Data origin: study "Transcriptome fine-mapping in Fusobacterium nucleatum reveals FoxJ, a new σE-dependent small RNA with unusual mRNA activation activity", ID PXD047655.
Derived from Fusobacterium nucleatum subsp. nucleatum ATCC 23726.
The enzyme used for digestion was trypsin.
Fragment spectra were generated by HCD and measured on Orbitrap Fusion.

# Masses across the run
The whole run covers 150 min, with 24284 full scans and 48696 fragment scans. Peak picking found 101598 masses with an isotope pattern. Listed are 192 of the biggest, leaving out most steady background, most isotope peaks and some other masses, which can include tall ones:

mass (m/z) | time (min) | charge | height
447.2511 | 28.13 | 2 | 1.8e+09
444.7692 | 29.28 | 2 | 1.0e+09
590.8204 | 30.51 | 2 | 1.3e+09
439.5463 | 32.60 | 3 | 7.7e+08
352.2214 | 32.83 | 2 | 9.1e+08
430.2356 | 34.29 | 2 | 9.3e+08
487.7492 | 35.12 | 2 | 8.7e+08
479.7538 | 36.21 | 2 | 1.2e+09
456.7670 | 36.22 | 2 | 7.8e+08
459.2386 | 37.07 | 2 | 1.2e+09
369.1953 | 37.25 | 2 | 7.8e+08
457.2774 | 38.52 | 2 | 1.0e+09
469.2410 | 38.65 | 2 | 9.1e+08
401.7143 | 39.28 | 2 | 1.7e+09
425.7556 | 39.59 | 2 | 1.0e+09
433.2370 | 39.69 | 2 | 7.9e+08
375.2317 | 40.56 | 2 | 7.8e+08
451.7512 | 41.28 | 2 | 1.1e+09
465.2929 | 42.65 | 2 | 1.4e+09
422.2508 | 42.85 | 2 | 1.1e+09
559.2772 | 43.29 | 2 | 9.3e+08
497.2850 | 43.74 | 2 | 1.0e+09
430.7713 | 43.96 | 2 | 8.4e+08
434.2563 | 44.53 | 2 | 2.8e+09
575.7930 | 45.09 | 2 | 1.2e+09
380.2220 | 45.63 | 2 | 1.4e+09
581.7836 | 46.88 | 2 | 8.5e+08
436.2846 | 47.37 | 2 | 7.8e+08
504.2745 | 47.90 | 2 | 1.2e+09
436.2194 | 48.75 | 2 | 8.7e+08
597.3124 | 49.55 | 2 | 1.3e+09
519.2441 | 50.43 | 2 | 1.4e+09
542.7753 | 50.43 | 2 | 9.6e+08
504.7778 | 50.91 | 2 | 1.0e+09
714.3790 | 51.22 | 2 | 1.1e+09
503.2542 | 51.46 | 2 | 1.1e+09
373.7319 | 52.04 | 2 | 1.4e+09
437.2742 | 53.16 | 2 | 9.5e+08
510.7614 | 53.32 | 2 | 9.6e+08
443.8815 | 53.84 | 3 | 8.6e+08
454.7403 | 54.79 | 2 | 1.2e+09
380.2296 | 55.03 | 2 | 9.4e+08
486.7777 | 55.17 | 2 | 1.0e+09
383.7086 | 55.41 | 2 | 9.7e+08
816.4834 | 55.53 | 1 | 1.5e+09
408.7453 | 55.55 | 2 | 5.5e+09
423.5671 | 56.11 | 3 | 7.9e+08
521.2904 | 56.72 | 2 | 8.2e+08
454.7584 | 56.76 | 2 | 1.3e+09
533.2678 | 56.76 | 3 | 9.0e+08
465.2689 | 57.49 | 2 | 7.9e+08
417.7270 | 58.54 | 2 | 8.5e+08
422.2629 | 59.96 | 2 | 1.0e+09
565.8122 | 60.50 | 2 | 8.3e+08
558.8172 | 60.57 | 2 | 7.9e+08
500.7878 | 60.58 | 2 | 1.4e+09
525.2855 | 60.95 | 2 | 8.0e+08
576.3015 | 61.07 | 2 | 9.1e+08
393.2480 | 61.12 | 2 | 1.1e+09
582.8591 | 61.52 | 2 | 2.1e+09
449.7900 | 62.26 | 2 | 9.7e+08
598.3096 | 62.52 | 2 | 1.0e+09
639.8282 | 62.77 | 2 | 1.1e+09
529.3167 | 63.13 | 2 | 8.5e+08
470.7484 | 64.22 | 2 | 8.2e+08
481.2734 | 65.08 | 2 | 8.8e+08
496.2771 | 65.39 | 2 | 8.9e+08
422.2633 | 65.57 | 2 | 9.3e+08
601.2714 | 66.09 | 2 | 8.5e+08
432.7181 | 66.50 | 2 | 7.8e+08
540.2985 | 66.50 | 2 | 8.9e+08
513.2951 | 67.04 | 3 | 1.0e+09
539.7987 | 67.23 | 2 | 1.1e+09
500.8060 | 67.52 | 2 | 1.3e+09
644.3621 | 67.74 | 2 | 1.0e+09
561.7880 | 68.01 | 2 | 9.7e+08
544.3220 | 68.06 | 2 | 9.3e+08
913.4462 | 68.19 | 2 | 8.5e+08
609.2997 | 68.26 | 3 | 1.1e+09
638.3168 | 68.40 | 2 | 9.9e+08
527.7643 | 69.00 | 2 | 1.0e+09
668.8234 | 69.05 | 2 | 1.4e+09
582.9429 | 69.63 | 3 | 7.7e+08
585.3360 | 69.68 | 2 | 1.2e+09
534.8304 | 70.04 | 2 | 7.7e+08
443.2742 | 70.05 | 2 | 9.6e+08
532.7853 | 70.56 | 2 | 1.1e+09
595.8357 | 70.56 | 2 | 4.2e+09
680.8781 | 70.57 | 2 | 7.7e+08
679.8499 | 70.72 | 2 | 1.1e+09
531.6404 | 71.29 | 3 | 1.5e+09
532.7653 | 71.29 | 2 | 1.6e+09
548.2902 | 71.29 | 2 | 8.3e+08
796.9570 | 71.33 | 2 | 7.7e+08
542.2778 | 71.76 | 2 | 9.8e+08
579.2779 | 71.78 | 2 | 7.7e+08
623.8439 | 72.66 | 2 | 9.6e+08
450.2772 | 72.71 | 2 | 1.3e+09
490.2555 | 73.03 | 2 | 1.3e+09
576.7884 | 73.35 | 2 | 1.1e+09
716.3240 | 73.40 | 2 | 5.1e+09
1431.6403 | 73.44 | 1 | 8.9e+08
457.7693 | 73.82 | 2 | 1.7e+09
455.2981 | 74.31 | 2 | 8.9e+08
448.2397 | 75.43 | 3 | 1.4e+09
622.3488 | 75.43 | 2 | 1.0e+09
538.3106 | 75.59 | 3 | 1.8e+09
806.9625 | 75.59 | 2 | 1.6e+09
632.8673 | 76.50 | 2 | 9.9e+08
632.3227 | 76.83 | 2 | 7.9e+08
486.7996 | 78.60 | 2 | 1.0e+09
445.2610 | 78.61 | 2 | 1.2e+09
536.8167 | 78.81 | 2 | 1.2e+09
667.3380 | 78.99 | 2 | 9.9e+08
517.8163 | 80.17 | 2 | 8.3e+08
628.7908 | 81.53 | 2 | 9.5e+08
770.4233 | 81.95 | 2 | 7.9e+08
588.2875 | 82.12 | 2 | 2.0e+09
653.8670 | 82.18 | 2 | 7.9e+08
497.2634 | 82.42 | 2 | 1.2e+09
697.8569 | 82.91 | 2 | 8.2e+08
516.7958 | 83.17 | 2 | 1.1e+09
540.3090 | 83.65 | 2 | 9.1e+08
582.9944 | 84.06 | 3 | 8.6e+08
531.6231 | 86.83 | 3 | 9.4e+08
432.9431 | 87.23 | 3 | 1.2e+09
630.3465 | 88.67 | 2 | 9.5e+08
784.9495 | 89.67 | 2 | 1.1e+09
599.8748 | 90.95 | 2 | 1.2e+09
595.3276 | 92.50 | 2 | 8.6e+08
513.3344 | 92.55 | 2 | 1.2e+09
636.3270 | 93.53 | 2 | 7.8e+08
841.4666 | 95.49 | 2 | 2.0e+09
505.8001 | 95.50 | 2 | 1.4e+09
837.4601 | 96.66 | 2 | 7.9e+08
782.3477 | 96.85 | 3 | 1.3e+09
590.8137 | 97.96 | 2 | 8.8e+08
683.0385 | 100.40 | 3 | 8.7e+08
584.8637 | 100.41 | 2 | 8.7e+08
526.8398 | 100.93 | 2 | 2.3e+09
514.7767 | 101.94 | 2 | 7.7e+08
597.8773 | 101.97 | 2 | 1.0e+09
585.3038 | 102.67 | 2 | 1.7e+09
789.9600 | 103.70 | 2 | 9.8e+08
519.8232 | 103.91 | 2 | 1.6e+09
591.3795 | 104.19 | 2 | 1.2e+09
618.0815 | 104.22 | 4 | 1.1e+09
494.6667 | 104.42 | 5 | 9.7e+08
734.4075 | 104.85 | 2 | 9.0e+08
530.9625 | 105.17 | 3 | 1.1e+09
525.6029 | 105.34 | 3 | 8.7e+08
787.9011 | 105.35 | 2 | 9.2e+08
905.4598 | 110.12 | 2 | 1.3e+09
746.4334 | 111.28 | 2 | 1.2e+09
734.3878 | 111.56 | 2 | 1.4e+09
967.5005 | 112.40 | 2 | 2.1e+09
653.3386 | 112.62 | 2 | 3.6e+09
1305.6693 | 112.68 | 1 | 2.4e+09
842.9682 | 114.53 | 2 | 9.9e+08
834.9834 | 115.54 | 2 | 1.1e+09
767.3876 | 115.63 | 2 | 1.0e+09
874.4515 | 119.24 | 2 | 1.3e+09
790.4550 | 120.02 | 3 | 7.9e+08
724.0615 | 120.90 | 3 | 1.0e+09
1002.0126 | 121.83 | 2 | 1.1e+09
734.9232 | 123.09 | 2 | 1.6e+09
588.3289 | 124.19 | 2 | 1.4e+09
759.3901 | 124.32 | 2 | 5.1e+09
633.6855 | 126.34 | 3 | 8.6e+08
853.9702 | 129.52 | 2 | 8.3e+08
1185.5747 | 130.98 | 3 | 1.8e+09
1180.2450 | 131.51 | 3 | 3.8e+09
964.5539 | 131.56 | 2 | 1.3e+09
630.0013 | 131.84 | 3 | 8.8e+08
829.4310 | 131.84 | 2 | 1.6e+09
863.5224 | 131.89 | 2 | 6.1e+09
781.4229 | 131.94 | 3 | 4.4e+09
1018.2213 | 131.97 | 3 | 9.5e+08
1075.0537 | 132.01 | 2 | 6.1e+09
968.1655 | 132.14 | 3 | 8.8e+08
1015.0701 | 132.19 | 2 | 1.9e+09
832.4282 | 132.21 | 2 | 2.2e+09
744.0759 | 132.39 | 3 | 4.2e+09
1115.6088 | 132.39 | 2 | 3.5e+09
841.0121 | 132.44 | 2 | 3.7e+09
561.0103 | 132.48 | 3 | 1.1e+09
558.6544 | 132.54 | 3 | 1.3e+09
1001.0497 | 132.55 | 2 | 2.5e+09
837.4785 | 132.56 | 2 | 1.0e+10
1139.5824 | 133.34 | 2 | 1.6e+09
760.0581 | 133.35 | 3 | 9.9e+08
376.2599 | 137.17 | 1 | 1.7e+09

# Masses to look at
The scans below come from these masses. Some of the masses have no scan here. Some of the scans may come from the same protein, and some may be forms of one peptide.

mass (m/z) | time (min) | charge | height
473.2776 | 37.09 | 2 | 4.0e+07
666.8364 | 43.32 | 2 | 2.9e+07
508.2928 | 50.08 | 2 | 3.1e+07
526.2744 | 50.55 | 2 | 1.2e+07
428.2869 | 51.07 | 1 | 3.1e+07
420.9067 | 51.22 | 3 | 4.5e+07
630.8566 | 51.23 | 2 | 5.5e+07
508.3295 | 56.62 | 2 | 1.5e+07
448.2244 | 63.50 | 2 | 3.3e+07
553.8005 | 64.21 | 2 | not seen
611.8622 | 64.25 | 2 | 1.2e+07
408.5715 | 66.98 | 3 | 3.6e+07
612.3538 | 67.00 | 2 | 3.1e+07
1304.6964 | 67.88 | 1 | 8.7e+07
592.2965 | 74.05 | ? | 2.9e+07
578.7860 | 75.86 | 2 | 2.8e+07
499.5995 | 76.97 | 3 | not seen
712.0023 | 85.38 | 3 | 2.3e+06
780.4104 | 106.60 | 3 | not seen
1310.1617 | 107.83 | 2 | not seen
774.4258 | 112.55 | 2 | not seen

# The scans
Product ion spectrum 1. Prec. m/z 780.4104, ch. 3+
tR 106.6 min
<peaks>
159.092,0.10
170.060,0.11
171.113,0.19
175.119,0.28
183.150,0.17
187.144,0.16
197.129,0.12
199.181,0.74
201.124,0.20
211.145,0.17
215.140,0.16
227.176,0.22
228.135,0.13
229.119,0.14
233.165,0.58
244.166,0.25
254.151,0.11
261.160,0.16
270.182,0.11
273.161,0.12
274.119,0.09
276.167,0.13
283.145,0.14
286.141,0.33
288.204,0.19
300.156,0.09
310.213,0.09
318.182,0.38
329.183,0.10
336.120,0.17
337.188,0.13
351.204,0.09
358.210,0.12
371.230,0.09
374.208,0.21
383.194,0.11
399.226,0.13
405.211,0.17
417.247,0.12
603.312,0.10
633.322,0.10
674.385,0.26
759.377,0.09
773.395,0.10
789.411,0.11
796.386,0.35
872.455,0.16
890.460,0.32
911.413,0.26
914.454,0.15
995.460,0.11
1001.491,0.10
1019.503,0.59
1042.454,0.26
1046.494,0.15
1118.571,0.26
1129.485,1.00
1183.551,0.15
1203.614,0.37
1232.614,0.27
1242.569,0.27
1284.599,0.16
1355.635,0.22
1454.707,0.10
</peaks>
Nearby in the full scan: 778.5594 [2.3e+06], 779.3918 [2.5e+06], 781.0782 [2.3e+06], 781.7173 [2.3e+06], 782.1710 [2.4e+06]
Assigned peaks:
244.166 → y2 +PK
358.210 → y3 +N
773.395 → y6 +TWQ
1046.494 → y9 +SAD
1183.551 → y10 +H
1284.599 → y11 +T
1355.635 → y12 +A
1454.707 → y13 +V
914.454 → y16^2 +PIY
227.176 → b2 +II
399.226 → b4 +GD
1019.503 → y18-18^2
199.181 → a2
371.230 → a4
286.141 → int(IGD)
374.208 → int(PIY)
383.194 → int(GDLP)
159.092 → imm W
Best hit: IIGDLPIYVATHSADTWQNPK
P(correct): 0.99
From: 4-alpha-glucanotransferase (malQ, D5RDL6)
Likely also present: GVLIATEPGVTVPYALNNLQDR [z=3] - y1 175.119, b3 270.182, y6 759.377, y7 872.455, y10 1203.614

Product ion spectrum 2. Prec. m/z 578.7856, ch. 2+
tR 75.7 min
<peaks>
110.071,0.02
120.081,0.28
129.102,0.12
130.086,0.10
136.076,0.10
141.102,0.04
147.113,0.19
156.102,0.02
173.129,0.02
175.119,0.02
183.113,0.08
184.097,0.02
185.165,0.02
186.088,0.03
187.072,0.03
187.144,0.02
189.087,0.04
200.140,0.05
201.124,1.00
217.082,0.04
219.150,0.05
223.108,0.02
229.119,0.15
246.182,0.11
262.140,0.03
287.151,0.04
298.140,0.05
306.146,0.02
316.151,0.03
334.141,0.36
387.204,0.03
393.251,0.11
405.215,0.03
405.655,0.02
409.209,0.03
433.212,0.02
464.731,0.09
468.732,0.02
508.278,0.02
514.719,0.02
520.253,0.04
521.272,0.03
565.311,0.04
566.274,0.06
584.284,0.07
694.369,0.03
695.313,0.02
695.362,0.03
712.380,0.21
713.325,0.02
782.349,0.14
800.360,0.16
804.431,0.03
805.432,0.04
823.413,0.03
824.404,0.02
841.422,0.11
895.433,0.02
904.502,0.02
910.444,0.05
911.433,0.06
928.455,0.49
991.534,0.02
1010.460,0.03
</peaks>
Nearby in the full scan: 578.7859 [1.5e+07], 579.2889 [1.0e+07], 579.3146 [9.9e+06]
Assigned peaks:
147.113 → y1 +K
262.140 → y2 +D
409.209 → y3 +F
565.311 → y4 +R
712.380 → y5 +F
841.422 → y6 +E
928.455 → y7 +S
464.731 → y7^2
521.272 → y8^2 +L
229.119 → b2 +DL
316.151 → b3 +S
895.433 → b7
1010.460 → b8 +D
129.102 → y1-18
130.086 → y1-17
694.369 → y5-18
823.413 → y6-18
910.444 → y7-18
911.433 → y7-17
298.140 → b3-18
201.124 → a2
189.087 → int(SE-28)
217.082 → int(SE)
520.253 → int(SEFR)
566.274 → int(FRFD)
120.081 → imm F
Best hit: DLSEFRFDK
P(correct): 0.99
From: Transcriptional regulator, DeoR family (lacR, D5RB96)

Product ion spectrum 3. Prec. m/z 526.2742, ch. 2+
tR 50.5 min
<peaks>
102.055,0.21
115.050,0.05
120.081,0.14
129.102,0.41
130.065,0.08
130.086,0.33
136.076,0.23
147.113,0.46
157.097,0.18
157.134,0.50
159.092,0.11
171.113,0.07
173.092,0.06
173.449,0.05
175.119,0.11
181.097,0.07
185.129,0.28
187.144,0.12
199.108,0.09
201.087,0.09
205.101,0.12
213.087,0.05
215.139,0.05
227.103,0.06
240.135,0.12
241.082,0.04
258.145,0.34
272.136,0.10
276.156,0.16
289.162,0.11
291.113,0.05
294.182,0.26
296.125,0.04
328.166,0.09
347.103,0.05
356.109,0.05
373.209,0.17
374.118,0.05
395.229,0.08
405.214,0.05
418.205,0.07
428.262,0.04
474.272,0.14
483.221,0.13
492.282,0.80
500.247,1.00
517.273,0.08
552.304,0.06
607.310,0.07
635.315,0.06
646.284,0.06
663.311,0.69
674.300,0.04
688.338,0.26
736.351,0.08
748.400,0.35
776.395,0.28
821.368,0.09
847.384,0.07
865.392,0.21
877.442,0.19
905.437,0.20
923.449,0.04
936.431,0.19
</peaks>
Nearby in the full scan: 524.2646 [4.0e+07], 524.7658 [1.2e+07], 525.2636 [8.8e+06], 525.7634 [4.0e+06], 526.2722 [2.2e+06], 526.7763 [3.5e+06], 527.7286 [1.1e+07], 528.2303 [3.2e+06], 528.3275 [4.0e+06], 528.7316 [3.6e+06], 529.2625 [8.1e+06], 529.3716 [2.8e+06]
Assigned peaks:
147.113 → y1 +K
276.156 → y2 +E
552.304 → y4 +YL
272.136 → b2 +RD
500.247 → b4 +LD
663.311 → b5 +Y
776.395 → b6 +L
905.437 → b7 +E
129.102 → y1-18
130.086 → y1-17
258.145 → y2-18
483.221 → b4-17
646.284 → b5-17
635.315 → a5
748.400 → a6
877.442 → a7
517.273 → p-18^2
102.055 → imm E
136.076 → imm Y
Best hit: RDLDYLEK
P(correct): 0.99
From: Transcriptional regulator, DeoR family (lacR, D5RB96)

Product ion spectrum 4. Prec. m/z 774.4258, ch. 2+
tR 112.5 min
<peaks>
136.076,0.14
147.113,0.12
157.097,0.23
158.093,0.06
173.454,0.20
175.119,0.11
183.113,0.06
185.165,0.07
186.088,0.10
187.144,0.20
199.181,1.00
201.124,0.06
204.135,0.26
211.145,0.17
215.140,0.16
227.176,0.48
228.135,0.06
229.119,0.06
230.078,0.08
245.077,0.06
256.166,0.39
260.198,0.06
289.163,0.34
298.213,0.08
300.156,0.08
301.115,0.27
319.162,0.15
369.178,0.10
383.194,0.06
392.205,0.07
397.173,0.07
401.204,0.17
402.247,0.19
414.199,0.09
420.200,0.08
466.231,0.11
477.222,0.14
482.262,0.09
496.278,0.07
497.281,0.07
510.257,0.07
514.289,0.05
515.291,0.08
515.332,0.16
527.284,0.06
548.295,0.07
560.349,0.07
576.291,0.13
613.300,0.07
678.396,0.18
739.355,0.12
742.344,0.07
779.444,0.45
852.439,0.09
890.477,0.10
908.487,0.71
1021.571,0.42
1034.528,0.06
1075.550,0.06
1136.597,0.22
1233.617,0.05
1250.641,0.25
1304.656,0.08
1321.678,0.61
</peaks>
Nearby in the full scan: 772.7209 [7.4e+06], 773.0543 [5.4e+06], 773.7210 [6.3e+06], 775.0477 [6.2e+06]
Assigned peaks:
175.119 → y1 +R
289.163 → y3 +GG
402.247 → y4 +I
515.332 → y5 +L
678.396 → y6 +Y
779.444 → y7 +T
908.487 → y8 +E
1021.571 → y9 +I
1136.597 → y10 +D
1250.641 → y11 +N
1321.678 → y12 +A
227.176 → b2 +LI
298.213 → b3 +A
527.284 → b5 +ND
158.093 → y1-17
890.477 → y8-18
1233.617 → y11-17
1304.656 → y12-17
510.257 → b5-17
199.181 → a2
186.088 → int(AN)
201.124 → int(DI-28)
228.135 → int(IGG)
229.119 → int(DI)
230.078 → int(ND)
301.115 → int(AND)
414.199 → int(IAND)
136.076 → imm Y
Best hit: LIANDIETYLIGGR
P(correct): 0.99
From: Transcriptional regulator, DeoR family (lacR, D5RB96)
Likely also present: GVVLPAGGHGVYINMDEFFDGK [z=3] - y1 147.113, b2 157.097, y2 204.135, b3 256.166, y3 319.162, y4 466.231, y5 613.300, y6 742.344

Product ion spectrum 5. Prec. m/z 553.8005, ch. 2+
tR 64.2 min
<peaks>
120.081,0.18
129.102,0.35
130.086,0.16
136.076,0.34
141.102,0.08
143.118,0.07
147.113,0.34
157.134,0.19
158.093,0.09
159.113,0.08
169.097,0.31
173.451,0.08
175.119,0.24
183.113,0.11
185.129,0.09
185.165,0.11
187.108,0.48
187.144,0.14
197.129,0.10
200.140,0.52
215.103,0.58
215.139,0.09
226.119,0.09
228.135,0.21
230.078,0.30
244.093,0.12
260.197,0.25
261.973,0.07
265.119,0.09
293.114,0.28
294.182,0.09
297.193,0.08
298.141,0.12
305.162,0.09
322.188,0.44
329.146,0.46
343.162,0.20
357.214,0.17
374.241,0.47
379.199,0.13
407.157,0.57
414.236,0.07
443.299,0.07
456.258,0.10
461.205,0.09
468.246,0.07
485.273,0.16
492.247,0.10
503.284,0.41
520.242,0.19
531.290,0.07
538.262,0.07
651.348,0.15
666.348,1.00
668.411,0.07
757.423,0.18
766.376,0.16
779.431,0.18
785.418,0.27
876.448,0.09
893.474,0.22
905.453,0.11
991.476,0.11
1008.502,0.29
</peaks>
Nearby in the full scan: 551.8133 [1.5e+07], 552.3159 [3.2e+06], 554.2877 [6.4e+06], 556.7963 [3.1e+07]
Assigned peaks:
175.119 → y1 +R
322.188 → y2 +F
538.262 → y4 +SE
651.348 → y5 +L
766.376 → y6 +D
185.129 → b2 +AL
456.258 → b4 +RD
785.418 → b7 +LSE
158.093 → y1-17
305.162 → y2-17
905.453 → y7-17
157.134 → a2
757.423 → a7
120.081 → imm F
Best hit: ALRDLSEFR
P(correct): 0.99
From: Transcriptional regulator, DeoR family (lacR, D5RB96)
Likely also present: VDNIYENLK [z=2] - y1 147.113, b2 215.103, y2 260.197, b3 329.146, y3 374.241, y4 503.284, y5 666.348, y6 779.431, y7 893.474, y8 1008.502

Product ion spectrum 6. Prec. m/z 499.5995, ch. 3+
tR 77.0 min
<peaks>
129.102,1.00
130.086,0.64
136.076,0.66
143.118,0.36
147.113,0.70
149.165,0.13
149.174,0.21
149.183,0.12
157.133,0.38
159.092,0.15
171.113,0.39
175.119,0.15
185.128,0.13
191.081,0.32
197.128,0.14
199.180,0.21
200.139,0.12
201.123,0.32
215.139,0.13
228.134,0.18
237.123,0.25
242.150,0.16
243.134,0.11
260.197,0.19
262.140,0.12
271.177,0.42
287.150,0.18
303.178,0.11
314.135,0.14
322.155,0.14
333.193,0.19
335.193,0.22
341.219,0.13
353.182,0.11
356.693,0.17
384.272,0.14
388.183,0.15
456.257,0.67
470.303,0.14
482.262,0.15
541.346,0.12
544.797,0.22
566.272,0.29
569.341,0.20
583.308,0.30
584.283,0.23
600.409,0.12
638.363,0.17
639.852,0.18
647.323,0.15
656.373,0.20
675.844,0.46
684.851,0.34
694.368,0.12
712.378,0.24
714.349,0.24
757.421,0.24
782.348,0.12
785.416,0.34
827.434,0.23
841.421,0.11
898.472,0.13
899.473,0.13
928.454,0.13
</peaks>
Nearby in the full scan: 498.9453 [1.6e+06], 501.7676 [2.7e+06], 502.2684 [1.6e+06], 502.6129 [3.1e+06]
Against scan 2, the neutral mass is about 340.22 Da heavier. The peaks in common include that scan's y1, y2, y5, y6 and y7. Shifted by that mass: that scan's b2 to 569.341 (b5 here), b3 to 656.373 (b6 here).
Assigned peaks:
147.113 → y1 +K
262.140 → y2 +D
712.378 → y5 +FRF
356.693 → y5^2
841.421 → y6 +E
928.454 → y7 +S
185.128 → b2 +AL
456.257 → b4 +RD
569.341 → b5 +L
656.373 → b6 +S
785.416 → b7 +E
544.797 → b9^2 +FR
675.844 → b11^2 +FD
129.102 → y1-18
130.086 → y1-17
694.368 → y5-18
638.363 → b6-18
157.133 → a2
541.346 → a5
757.421 → a7
566.272 → int(FRFD)
Best hit: ALRDLSEFRFDK
P(correct): 0.99
From: Transcriptional regulator, DeoR family (lacR, D5RB96)

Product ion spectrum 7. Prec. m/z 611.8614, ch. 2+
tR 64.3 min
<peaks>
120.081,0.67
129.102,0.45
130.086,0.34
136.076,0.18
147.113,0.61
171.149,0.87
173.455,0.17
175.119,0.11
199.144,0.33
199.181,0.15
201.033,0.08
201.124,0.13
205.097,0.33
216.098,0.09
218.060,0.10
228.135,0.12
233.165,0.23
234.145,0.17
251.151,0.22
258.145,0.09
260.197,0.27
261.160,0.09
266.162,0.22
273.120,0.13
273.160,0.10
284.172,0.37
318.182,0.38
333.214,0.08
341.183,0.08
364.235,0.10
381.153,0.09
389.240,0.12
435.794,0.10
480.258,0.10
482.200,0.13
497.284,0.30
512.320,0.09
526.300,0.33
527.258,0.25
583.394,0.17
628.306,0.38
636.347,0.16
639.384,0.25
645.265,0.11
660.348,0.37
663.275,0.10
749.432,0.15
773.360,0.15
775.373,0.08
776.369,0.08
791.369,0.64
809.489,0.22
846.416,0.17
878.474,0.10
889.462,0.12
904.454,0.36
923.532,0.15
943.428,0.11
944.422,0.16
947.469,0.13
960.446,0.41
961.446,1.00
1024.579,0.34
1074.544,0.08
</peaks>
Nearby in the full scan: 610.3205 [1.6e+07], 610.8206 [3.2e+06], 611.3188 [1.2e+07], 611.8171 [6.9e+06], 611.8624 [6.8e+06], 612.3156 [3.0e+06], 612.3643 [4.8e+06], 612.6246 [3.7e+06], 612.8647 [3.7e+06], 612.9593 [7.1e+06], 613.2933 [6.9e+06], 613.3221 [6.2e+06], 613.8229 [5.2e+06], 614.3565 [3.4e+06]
Assigned peaks:
147.113 → y1 +K
389.240 → y3 +LE
526.300 → y4 +H
639.384 → y5 +I
809.489 → y7 +GI
923.532 → y8 +N
1024.579 → y9 +T
199.144 → b2 +VV
129.102 → y1-18
130.086 → y1-17
258.145 → y2-18
171.149 → a2
273.120 → int(TNG)
364.235 → int(IIH)
Best hit: VVTNGIIHLEK
P(correct): 0.99
From: Transcriptional regulator, DeoR family (lacR, D5RB96)
Likely also present: FGIIYTGGEHK [z=2] - b2 205.097, y2 284.172, b3 318.182, y5 527.258, y6 628.306, y7 791.369, y8 904.454

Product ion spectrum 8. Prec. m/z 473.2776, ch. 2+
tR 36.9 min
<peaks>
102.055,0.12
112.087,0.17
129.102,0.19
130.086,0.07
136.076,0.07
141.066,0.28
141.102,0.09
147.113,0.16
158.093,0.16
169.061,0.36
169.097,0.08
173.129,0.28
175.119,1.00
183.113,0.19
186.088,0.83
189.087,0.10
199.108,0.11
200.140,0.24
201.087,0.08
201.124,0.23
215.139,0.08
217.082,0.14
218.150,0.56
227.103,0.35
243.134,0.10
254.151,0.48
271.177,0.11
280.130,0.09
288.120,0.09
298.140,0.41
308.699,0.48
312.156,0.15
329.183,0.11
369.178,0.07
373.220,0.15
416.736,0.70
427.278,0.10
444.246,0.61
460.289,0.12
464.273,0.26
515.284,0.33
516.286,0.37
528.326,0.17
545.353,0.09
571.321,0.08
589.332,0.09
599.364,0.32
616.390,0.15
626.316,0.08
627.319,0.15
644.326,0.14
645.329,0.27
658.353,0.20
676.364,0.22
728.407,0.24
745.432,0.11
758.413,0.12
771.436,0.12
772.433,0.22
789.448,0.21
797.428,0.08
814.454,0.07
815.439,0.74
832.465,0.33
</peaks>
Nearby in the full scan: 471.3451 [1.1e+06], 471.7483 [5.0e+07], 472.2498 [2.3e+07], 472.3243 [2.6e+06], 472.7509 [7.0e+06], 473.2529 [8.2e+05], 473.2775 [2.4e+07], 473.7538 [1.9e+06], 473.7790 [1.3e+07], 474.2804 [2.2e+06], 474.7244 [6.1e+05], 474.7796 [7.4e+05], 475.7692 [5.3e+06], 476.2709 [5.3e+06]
Assigned peaks:
175.119 → y1 +R
545.353 → y4 +TLR
616.390 → y5 +A
308.699 → y5^2
745.432 → y6 +E
373.220 → y6^2
832.465 → y7 +S
416.736 → y7^2
201.124 → b2 +IS
771.436 → b7
158.093 → y1-17
427.278 → y3-17
528.326 → y4-17
599.364 → y5-17
728.407 → y6-17
814.454 → y7-18
815.439 → y7-17
183.113 → b2-18
312.156 → b3-18
173.129 → a2
464.273 → p-18^2
189.087 → int(SE-28)
201.087 → int(EA)
215.139 → int(TL)
217.082 → int(SE)
288.120 → int(SEA)
102.055 → imm E
112.087 → imm R-17
Best hit: ISEATLRR
P(correct): 0.98
From: Transcriptional regulator, DeoR family (lacR, D5RB96)

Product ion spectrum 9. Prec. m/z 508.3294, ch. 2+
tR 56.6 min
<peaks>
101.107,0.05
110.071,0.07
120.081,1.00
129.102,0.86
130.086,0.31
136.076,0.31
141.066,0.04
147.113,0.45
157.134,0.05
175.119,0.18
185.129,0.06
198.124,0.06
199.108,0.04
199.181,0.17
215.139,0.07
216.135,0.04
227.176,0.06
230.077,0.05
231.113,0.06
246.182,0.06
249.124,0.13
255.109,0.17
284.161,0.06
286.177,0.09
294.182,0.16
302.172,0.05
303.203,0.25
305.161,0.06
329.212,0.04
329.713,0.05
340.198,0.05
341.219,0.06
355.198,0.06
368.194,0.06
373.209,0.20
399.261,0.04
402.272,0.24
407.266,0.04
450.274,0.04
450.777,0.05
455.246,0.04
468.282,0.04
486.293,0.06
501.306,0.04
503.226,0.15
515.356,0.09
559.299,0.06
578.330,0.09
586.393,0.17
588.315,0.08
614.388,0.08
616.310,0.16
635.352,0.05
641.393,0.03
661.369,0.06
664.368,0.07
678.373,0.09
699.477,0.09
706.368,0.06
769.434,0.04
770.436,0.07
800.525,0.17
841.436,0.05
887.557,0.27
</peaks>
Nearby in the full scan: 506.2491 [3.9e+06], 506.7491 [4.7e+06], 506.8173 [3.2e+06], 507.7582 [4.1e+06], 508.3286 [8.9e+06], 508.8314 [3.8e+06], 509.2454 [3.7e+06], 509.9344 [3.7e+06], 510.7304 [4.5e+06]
Assigned peaks:
147.113 → y1 +K
246.182 → y2 +V
303.203 → y3 +G
402.272 → y4 +V
515.356 → y5 +I
586.393 → y6 +A
699.477 → y7 +L
800.525 → y8 +T
887.557 → y9 +S
216.135 → b2 +KS
501.306 → b5 +TLA
614.388 → b6 +I
129.102 → y1-18
130.086 → y1-17
286.177 → y3-17
198.124 → b2-18
199.108 → b2-17
101.107 → a1
284.161 → int(STL-18)
302.172 → int(STL)
341.219 → int(AIVG)
373.209 → int(STLA)
399.261 → int(TLAI)
Best hit: KSTLAIVGVK
P(correct): 0.99
From: Transcriptional regulator, DeoR family (lacR, D5RB96)

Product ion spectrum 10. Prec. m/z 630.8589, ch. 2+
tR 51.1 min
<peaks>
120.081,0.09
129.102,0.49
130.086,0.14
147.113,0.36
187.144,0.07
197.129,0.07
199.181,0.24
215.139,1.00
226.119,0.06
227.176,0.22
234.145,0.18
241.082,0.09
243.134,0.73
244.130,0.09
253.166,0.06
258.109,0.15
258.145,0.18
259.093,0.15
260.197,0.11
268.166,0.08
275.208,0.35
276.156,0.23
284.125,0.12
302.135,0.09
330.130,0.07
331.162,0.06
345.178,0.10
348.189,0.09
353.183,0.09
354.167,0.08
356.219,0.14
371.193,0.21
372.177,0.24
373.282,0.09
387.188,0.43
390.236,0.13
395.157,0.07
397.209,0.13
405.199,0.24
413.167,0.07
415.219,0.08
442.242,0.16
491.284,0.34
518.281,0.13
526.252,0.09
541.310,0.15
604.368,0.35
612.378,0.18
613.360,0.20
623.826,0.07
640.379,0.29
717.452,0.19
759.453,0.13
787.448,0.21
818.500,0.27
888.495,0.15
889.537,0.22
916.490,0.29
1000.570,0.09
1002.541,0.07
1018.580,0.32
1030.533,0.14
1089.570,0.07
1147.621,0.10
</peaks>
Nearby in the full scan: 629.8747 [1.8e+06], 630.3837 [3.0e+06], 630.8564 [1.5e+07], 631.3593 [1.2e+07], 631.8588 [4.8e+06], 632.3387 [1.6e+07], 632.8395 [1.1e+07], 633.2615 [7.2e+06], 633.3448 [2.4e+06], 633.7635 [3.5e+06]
Assigned peaks:
147.113 → y1 +K
275.208 → y2 +K
390.236 → y3 +D
491.284 → y4 +T
604.368 → y5 +I
717.452 → y6 +I
818.500 → y7 +T
889.537 → y8 +A
1018.580 → y9 +E
1147.621 → y10 +E
243.134 → b2 +LE
372.177 → b3 +E
129.102 → y1-18
130.086 → y1-17
1000.570 → y9-18
354.167 → b3-18
526.252 → b5-18
215.139 → a2
199.181 → int(II-28)
227.176 → int(II)
241.082 → int(EE-18)
244.130 → int(DK)
259.093 → int(EE)
284.125 → int(EAT-18)
302.135 → int(EAT)
330.130 → int(EEA)
345.178 → int(TDK)
415.219 → int(EATI)
Best hit: LEEATIITDKK
P(correct): 0.99
From: Transcriptional regulator, DeoR family (lacR, D5RB96)

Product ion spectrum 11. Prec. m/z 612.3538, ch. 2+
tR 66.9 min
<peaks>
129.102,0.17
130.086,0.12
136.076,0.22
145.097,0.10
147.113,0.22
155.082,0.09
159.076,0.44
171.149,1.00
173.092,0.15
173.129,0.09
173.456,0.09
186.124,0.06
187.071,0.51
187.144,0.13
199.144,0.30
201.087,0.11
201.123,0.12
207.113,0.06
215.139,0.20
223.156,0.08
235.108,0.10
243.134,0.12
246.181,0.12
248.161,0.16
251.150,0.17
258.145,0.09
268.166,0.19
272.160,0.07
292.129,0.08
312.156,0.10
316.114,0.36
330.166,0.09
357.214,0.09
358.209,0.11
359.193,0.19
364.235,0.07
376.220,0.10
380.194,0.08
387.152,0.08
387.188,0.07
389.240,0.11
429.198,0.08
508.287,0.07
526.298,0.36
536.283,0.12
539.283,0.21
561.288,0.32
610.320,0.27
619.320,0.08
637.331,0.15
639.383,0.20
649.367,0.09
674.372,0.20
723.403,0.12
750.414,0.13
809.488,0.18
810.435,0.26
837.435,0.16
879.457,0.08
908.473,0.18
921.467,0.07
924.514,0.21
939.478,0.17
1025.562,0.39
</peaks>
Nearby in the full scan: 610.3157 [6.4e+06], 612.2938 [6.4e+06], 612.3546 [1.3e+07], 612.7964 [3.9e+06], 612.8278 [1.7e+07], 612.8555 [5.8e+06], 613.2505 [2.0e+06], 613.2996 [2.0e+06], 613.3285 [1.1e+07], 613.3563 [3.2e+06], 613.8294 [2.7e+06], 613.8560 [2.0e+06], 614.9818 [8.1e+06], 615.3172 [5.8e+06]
Against scan 7, this peptide measures about 0.98 Da heavier. Shared peaks include that scan's b2, y1, y3, y4, y5 and y7. Shifted by that mass: scan 7's y8 to 924.514, y9 to 1025.562.
Assigned peaks:
147.113 → y1 +K
389.240 → y3 +LE
526.298 → y4 +H
639.383 → y5 +I
809.488 → y7 +GI
924.514 → y8 +N(deam)
1025.562 → y9 +T
199.144 → b2 +VV
129.102 → y1-18
130.086 → y1-17
258.145 → y2-18
508.287 → y4-18
171.149 → a2
364.235 → int(IIH)
380.194 → int(HLE)
387.188 → int(TN(deam)GI)
Best hit: VVTN(deam)GIIHLEK
P(correct): 0.99
From: Transcriptional regulator, DeoR family (lacR, D5RB96)

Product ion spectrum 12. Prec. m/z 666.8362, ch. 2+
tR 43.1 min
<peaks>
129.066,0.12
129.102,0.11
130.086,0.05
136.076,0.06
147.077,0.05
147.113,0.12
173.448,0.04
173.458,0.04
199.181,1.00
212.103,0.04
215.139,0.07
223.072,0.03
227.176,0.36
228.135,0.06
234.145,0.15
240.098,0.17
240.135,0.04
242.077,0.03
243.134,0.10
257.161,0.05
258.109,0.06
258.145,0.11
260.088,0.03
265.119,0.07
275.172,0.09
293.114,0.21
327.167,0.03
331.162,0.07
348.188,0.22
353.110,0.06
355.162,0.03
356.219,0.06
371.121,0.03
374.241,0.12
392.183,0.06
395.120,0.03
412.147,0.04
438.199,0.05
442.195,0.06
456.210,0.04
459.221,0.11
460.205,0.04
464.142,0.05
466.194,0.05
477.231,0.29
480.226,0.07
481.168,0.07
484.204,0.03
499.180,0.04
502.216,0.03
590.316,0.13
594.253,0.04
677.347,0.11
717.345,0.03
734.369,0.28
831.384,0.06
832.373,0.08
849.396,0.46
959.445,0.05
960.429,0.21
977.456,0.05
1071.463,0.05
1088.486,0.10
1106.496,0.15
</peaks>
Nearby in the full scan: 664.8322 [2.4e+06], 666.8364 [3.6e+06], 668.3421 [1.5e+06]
Assigned peaks:
147.113 → y1 +K
234.145 → y2 +S
348.188 → y3 +N
477.231 → y4 +E
590.316 → y5 +I
677.347 → y6 +S
734.369 → y7 +G
849.396 → y8 +N(deam)
977.456 → y9 +Q
1106.496 → y10 +E
227.176 → b2 +LI
356.219 → b3 +E
129.102 → y1-18
130.086 → y1-17
331.162 → y3-17
459.221 → y4-18
460.205 → y4-17
717.345 → y7-17
831.384 → y8-18
832.373 → y8-17
959.445 → y9-18
960.429 → y9-17
480.226 → y9-18^2
1088.486 → y10-18
199.181 → a2
215.139 → int(IE-28)
240.098 → int(EQ-18)
240.135 → int(GSI-18)
242.077 → int(N(deam)GS-18)
243.134 → int(IE)
258.109 → int(EQ)
258.145 → int(GSI)
260.088 → int(N(deam)GS)
Best hit: LIEQN(deam)GSIENSK
P(correct): 0.99
From: Transcriptional regulator, DeoR family (lacR, D5RB96)

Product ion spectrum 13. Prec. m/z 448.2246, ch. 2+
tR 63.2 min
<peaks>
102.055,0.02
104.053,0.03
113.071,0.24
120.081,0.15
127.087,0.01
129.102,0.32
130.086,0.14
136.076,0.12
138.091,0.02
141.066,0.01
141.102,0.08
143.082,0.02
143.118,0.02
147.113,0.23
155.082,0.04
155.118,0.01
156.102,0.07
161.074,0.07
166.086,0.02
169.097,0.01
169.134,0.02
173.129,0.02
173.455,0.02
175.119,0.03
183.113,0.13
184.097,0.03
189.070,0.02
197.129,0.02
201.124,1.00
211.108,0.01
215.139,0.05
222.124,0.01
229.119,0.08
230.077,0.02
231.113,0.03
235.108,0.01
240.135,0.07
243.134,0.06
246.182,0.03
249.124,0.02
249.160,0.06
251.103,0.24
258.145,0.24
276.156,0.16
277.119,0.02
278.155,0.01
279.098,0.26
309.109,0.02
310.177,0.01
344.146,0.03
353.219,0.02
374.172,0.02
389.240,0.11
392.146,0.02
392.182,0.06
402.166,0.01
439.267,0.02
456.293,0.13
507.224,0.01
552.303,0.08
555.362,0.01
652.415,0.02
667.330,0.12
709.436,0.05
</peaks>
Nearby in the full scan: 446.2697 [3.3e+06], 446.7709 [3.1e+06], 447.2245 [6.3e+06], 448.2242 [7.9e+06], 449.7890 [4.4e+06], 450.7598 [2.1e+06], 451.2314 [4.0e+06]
Against scan 3, this peptide measures about 156.10 Da lighter. Shared peaks include scan 3's y1, y2 and y4. Shifted by that mass: scan 3's b4 to 344.146 (b3 here).
Assigned peaks:
147.113 → y1 +K
276.156 → y2 +E
389.240 → y3 +L
552.303 → y4 +Y
667.330 → y5 +D
229.119 → b2 +DL
344.146 → b3 +D
129.102 → y1-18
130.086 → y1-17
258.145 → y2-18
211.108 → b2-18
201.124 → a2
215.139 → int(LE-28)
243.134 → int(LE)
251.103 → int(DY-28)
279.098 → int(DY)
392.182 → int(LDY)
102.055 → imm E
136.076 → imm Y
Best hit: DLDYLEK
P(correct): 0.98
From: Transcriptional regulator, DeoR family (lacR, D5RB96)

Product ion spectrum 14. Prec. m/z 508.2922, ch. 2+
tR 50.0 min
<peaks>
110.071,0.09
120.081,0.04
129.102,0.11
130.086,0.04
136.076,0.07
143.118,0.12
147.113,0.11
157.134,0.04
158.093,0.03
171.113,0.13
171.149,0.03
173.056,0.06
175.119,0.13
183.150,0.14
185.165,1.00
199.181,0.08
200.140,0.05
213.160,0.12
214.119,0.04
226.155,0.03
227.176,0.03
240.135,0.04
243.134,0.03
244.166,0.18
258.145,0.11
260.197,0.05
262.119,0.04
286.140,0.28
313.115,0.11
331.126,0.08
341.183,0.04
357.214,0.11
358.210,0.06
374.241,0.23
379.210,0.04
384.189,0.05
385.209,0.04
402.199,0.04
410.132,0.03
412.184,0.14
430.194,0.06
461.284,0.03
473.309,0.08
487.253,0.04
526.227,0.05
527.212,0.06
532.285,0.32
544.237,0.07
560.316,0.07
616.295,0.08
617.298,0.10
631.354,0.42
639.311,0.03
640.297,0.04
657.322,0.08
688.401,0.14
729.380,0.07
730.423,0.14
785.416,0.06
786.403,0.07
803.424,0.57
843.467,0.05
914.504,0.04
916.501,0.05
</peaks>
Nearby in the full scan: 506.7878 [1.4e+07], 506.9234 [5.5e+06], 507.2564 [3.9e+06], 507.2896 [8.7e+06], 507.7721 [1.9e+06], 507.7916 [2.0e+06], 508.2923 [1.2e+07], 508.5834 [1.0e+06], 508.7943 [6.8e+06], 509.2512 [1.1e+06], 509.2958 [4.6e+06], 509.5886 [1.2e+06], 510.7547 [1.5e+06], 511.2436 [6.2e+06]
Assigned peaks:
147.113 → y1 +K
260.197 → y2 +L
473.309 → y5 +GGV
803.424 → y8 +SNE
213.160 → b2 +VL
657.322 → b7
129.102 → y1-18
130.086 → y1-17
785.416 → y8-18
786.403 → y8-17
639.311 → b7-18
640.297 → b7-17
185.165 → a2
214.119 → int(GGV)
313.115 → int(SNE-18)
331.126 → int(SNE)
Best hit: VLSNEGGVLK
P(correct): 0.90
From: Bro-N domain-containing protein (DNF10_05610, A0A323TVG7)
Likely also present: VAIIEENPK [z=2] - b2 171.113, y2 244.166, y3 358.210, y4 487.253, y5 616.295, y6 729.380

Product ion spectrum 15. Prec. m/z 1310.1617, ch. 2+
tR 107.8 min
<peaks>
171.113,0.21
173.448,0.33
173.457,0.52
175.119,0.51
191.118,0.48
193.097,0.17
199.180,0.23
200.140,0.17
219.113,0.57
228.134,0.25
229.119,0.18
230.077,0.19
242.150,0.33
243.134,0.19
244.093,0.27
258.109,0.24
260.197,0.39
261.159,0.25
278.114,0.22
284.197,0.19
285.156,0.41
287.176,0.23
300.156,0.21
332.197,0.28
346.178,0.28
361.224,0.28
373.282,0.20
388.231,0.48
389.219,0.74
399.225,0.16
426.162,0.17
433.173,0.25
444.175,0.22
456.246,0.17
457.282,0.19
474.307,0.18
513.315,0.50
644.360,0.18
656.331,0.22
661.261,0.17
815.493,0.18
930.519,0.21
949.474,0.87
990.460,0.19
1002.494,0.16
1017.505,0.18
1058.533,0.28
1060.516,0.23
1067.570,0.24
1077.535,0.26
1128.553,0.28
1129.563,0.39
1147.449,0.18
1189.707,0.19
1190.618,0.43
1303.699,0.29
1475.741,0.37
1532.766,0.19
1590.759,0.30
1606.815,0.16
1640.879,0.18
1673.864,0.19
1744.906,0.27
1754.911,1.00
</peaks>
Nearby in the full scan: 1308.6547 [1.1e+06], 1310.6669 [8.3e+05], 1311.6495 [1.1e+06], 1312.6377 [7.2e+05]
Assigned peaks:
260.197 → y2 +IK
373.282 → y3 +L
815.493 → y7
930.519 → y8 +D
1067.570 → y9 +H
1475.741 → y13
1590.759 → y14 +N(deam)
219.113 → b2 +AF
332.197 → b3 +I
389.219 → b4 +G
191.118 → a2
361.224 → a4
284.197 → int(IGI)
285.156 → int(GIN)
Best hit: AFIGINGINEN(deam)GYSTHDIEEALIK
P(correct): 0.70
Competing matches: AFIGINGINENGYSTHDIEEALIK as its M+1 isotope, 0.15
Deamidation and a 13C precursor both add about 1 Da.
From: Transcriptional regulator, DeoR family (lacR, D5RB96)

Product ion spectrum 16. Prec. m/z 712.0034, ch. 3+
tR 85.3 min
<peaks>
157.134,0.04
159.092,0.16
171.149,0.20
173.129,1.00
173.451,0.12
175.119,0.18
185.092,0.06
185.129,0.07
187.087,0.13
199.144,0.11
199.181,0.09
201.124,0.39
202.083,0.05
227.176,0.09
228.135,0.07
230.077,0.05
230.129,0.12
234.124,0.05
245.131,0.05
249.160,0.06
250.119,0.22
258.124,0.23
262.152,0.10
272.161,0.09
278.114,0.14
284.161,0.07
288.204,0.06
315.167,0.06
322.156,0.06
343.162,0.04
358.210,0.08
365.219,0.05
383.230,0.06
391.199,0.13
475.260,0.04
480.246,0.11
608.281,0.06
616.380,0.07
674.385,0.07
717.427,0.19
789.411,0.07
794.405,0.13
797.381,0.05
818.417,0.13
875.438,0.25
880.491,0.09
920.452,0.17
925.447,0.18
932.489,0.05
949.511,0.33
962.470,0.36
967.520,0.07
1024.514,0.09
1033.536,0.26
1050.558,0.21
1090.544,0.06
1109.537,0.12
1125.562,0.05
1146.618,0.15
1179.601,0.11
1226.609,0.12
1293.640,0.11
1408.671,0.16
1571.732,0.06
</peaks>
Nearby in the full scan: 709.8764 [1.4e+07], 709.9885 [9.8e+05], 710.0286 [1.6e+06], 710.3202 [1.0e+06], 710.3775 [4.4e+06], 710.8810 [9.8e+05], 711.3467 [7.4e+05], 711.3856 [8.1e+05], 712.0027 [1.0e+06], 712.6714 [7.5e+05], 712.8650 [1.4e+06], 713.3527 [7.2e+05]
Assigned peaks: nothing assigned
Best hit: not identified
Seems to contain ions of: LSNFSGPINFGDR [z=2] - y1 175.119, b2 201.124, b3 315.167, y5 608.281, y7 818.417, y8 875.438, y9 962.470, y10 1109.537

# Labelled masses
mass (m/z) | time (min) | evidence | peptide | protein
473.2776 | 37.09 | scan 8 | ISEATLRR | lacR
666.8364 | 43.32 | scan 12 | LIEQN(deam)GSIENSK | lacR
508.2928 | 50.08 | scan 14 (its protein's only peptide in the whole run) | VLSNEGGVLK | Bro-N domain-containing protein (A0A323TVG7) (rests on one peptide)
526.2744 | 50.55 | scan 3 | RDLDYLEK | lacR
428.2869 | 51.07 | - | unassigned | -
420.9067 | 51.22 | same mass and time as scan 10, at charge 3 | LEEATIITDKK | lacR
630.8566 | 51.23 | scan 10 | LEEATIITDKK | lacR
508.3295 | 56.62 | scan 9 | KSTLAIVGVK | lacR
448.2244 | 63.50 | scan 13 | DLDYLEK | lacR
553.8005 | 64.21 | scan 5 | ALRDLSEFR | lacR
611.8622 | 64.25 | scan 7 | VVTNGIIHLEK | lacR
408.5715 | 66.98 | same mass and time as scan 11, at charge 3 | VVTN(deam)GIIHLEK | lacR
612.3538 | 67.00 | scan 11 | VVTN(deam)GIIHLEK | lacR
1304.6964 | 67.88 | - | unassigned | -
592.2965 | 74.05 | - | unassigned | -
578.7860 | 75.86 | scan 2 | DLSEFRFDK | lacR
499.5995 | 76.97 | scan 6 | ALRDLSEFRFDK | lacR
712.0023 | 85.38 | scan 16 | unassigned | -
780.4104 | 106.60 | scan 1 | IIGDLPIYVATHSADTWQNPK | malQ
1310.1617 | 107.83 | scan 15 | AFIGINGINEN(deam)GYSTHDIEEALIK (uncertain) | lacR
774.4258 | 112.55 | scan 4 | LIANDIETYLIGGR | lacR

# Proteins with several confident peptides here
- Scans 2, 3, 4, 5, 6, 7, 8, 9, 10, 11, 12, 13 and 15: 12 peptides of Transcriptional regulator, DeoR family (lacR, D5RB96). These scans cover residues 13-24, 31-45, 117-141, 144-189 and 219-229 of its 245 residues.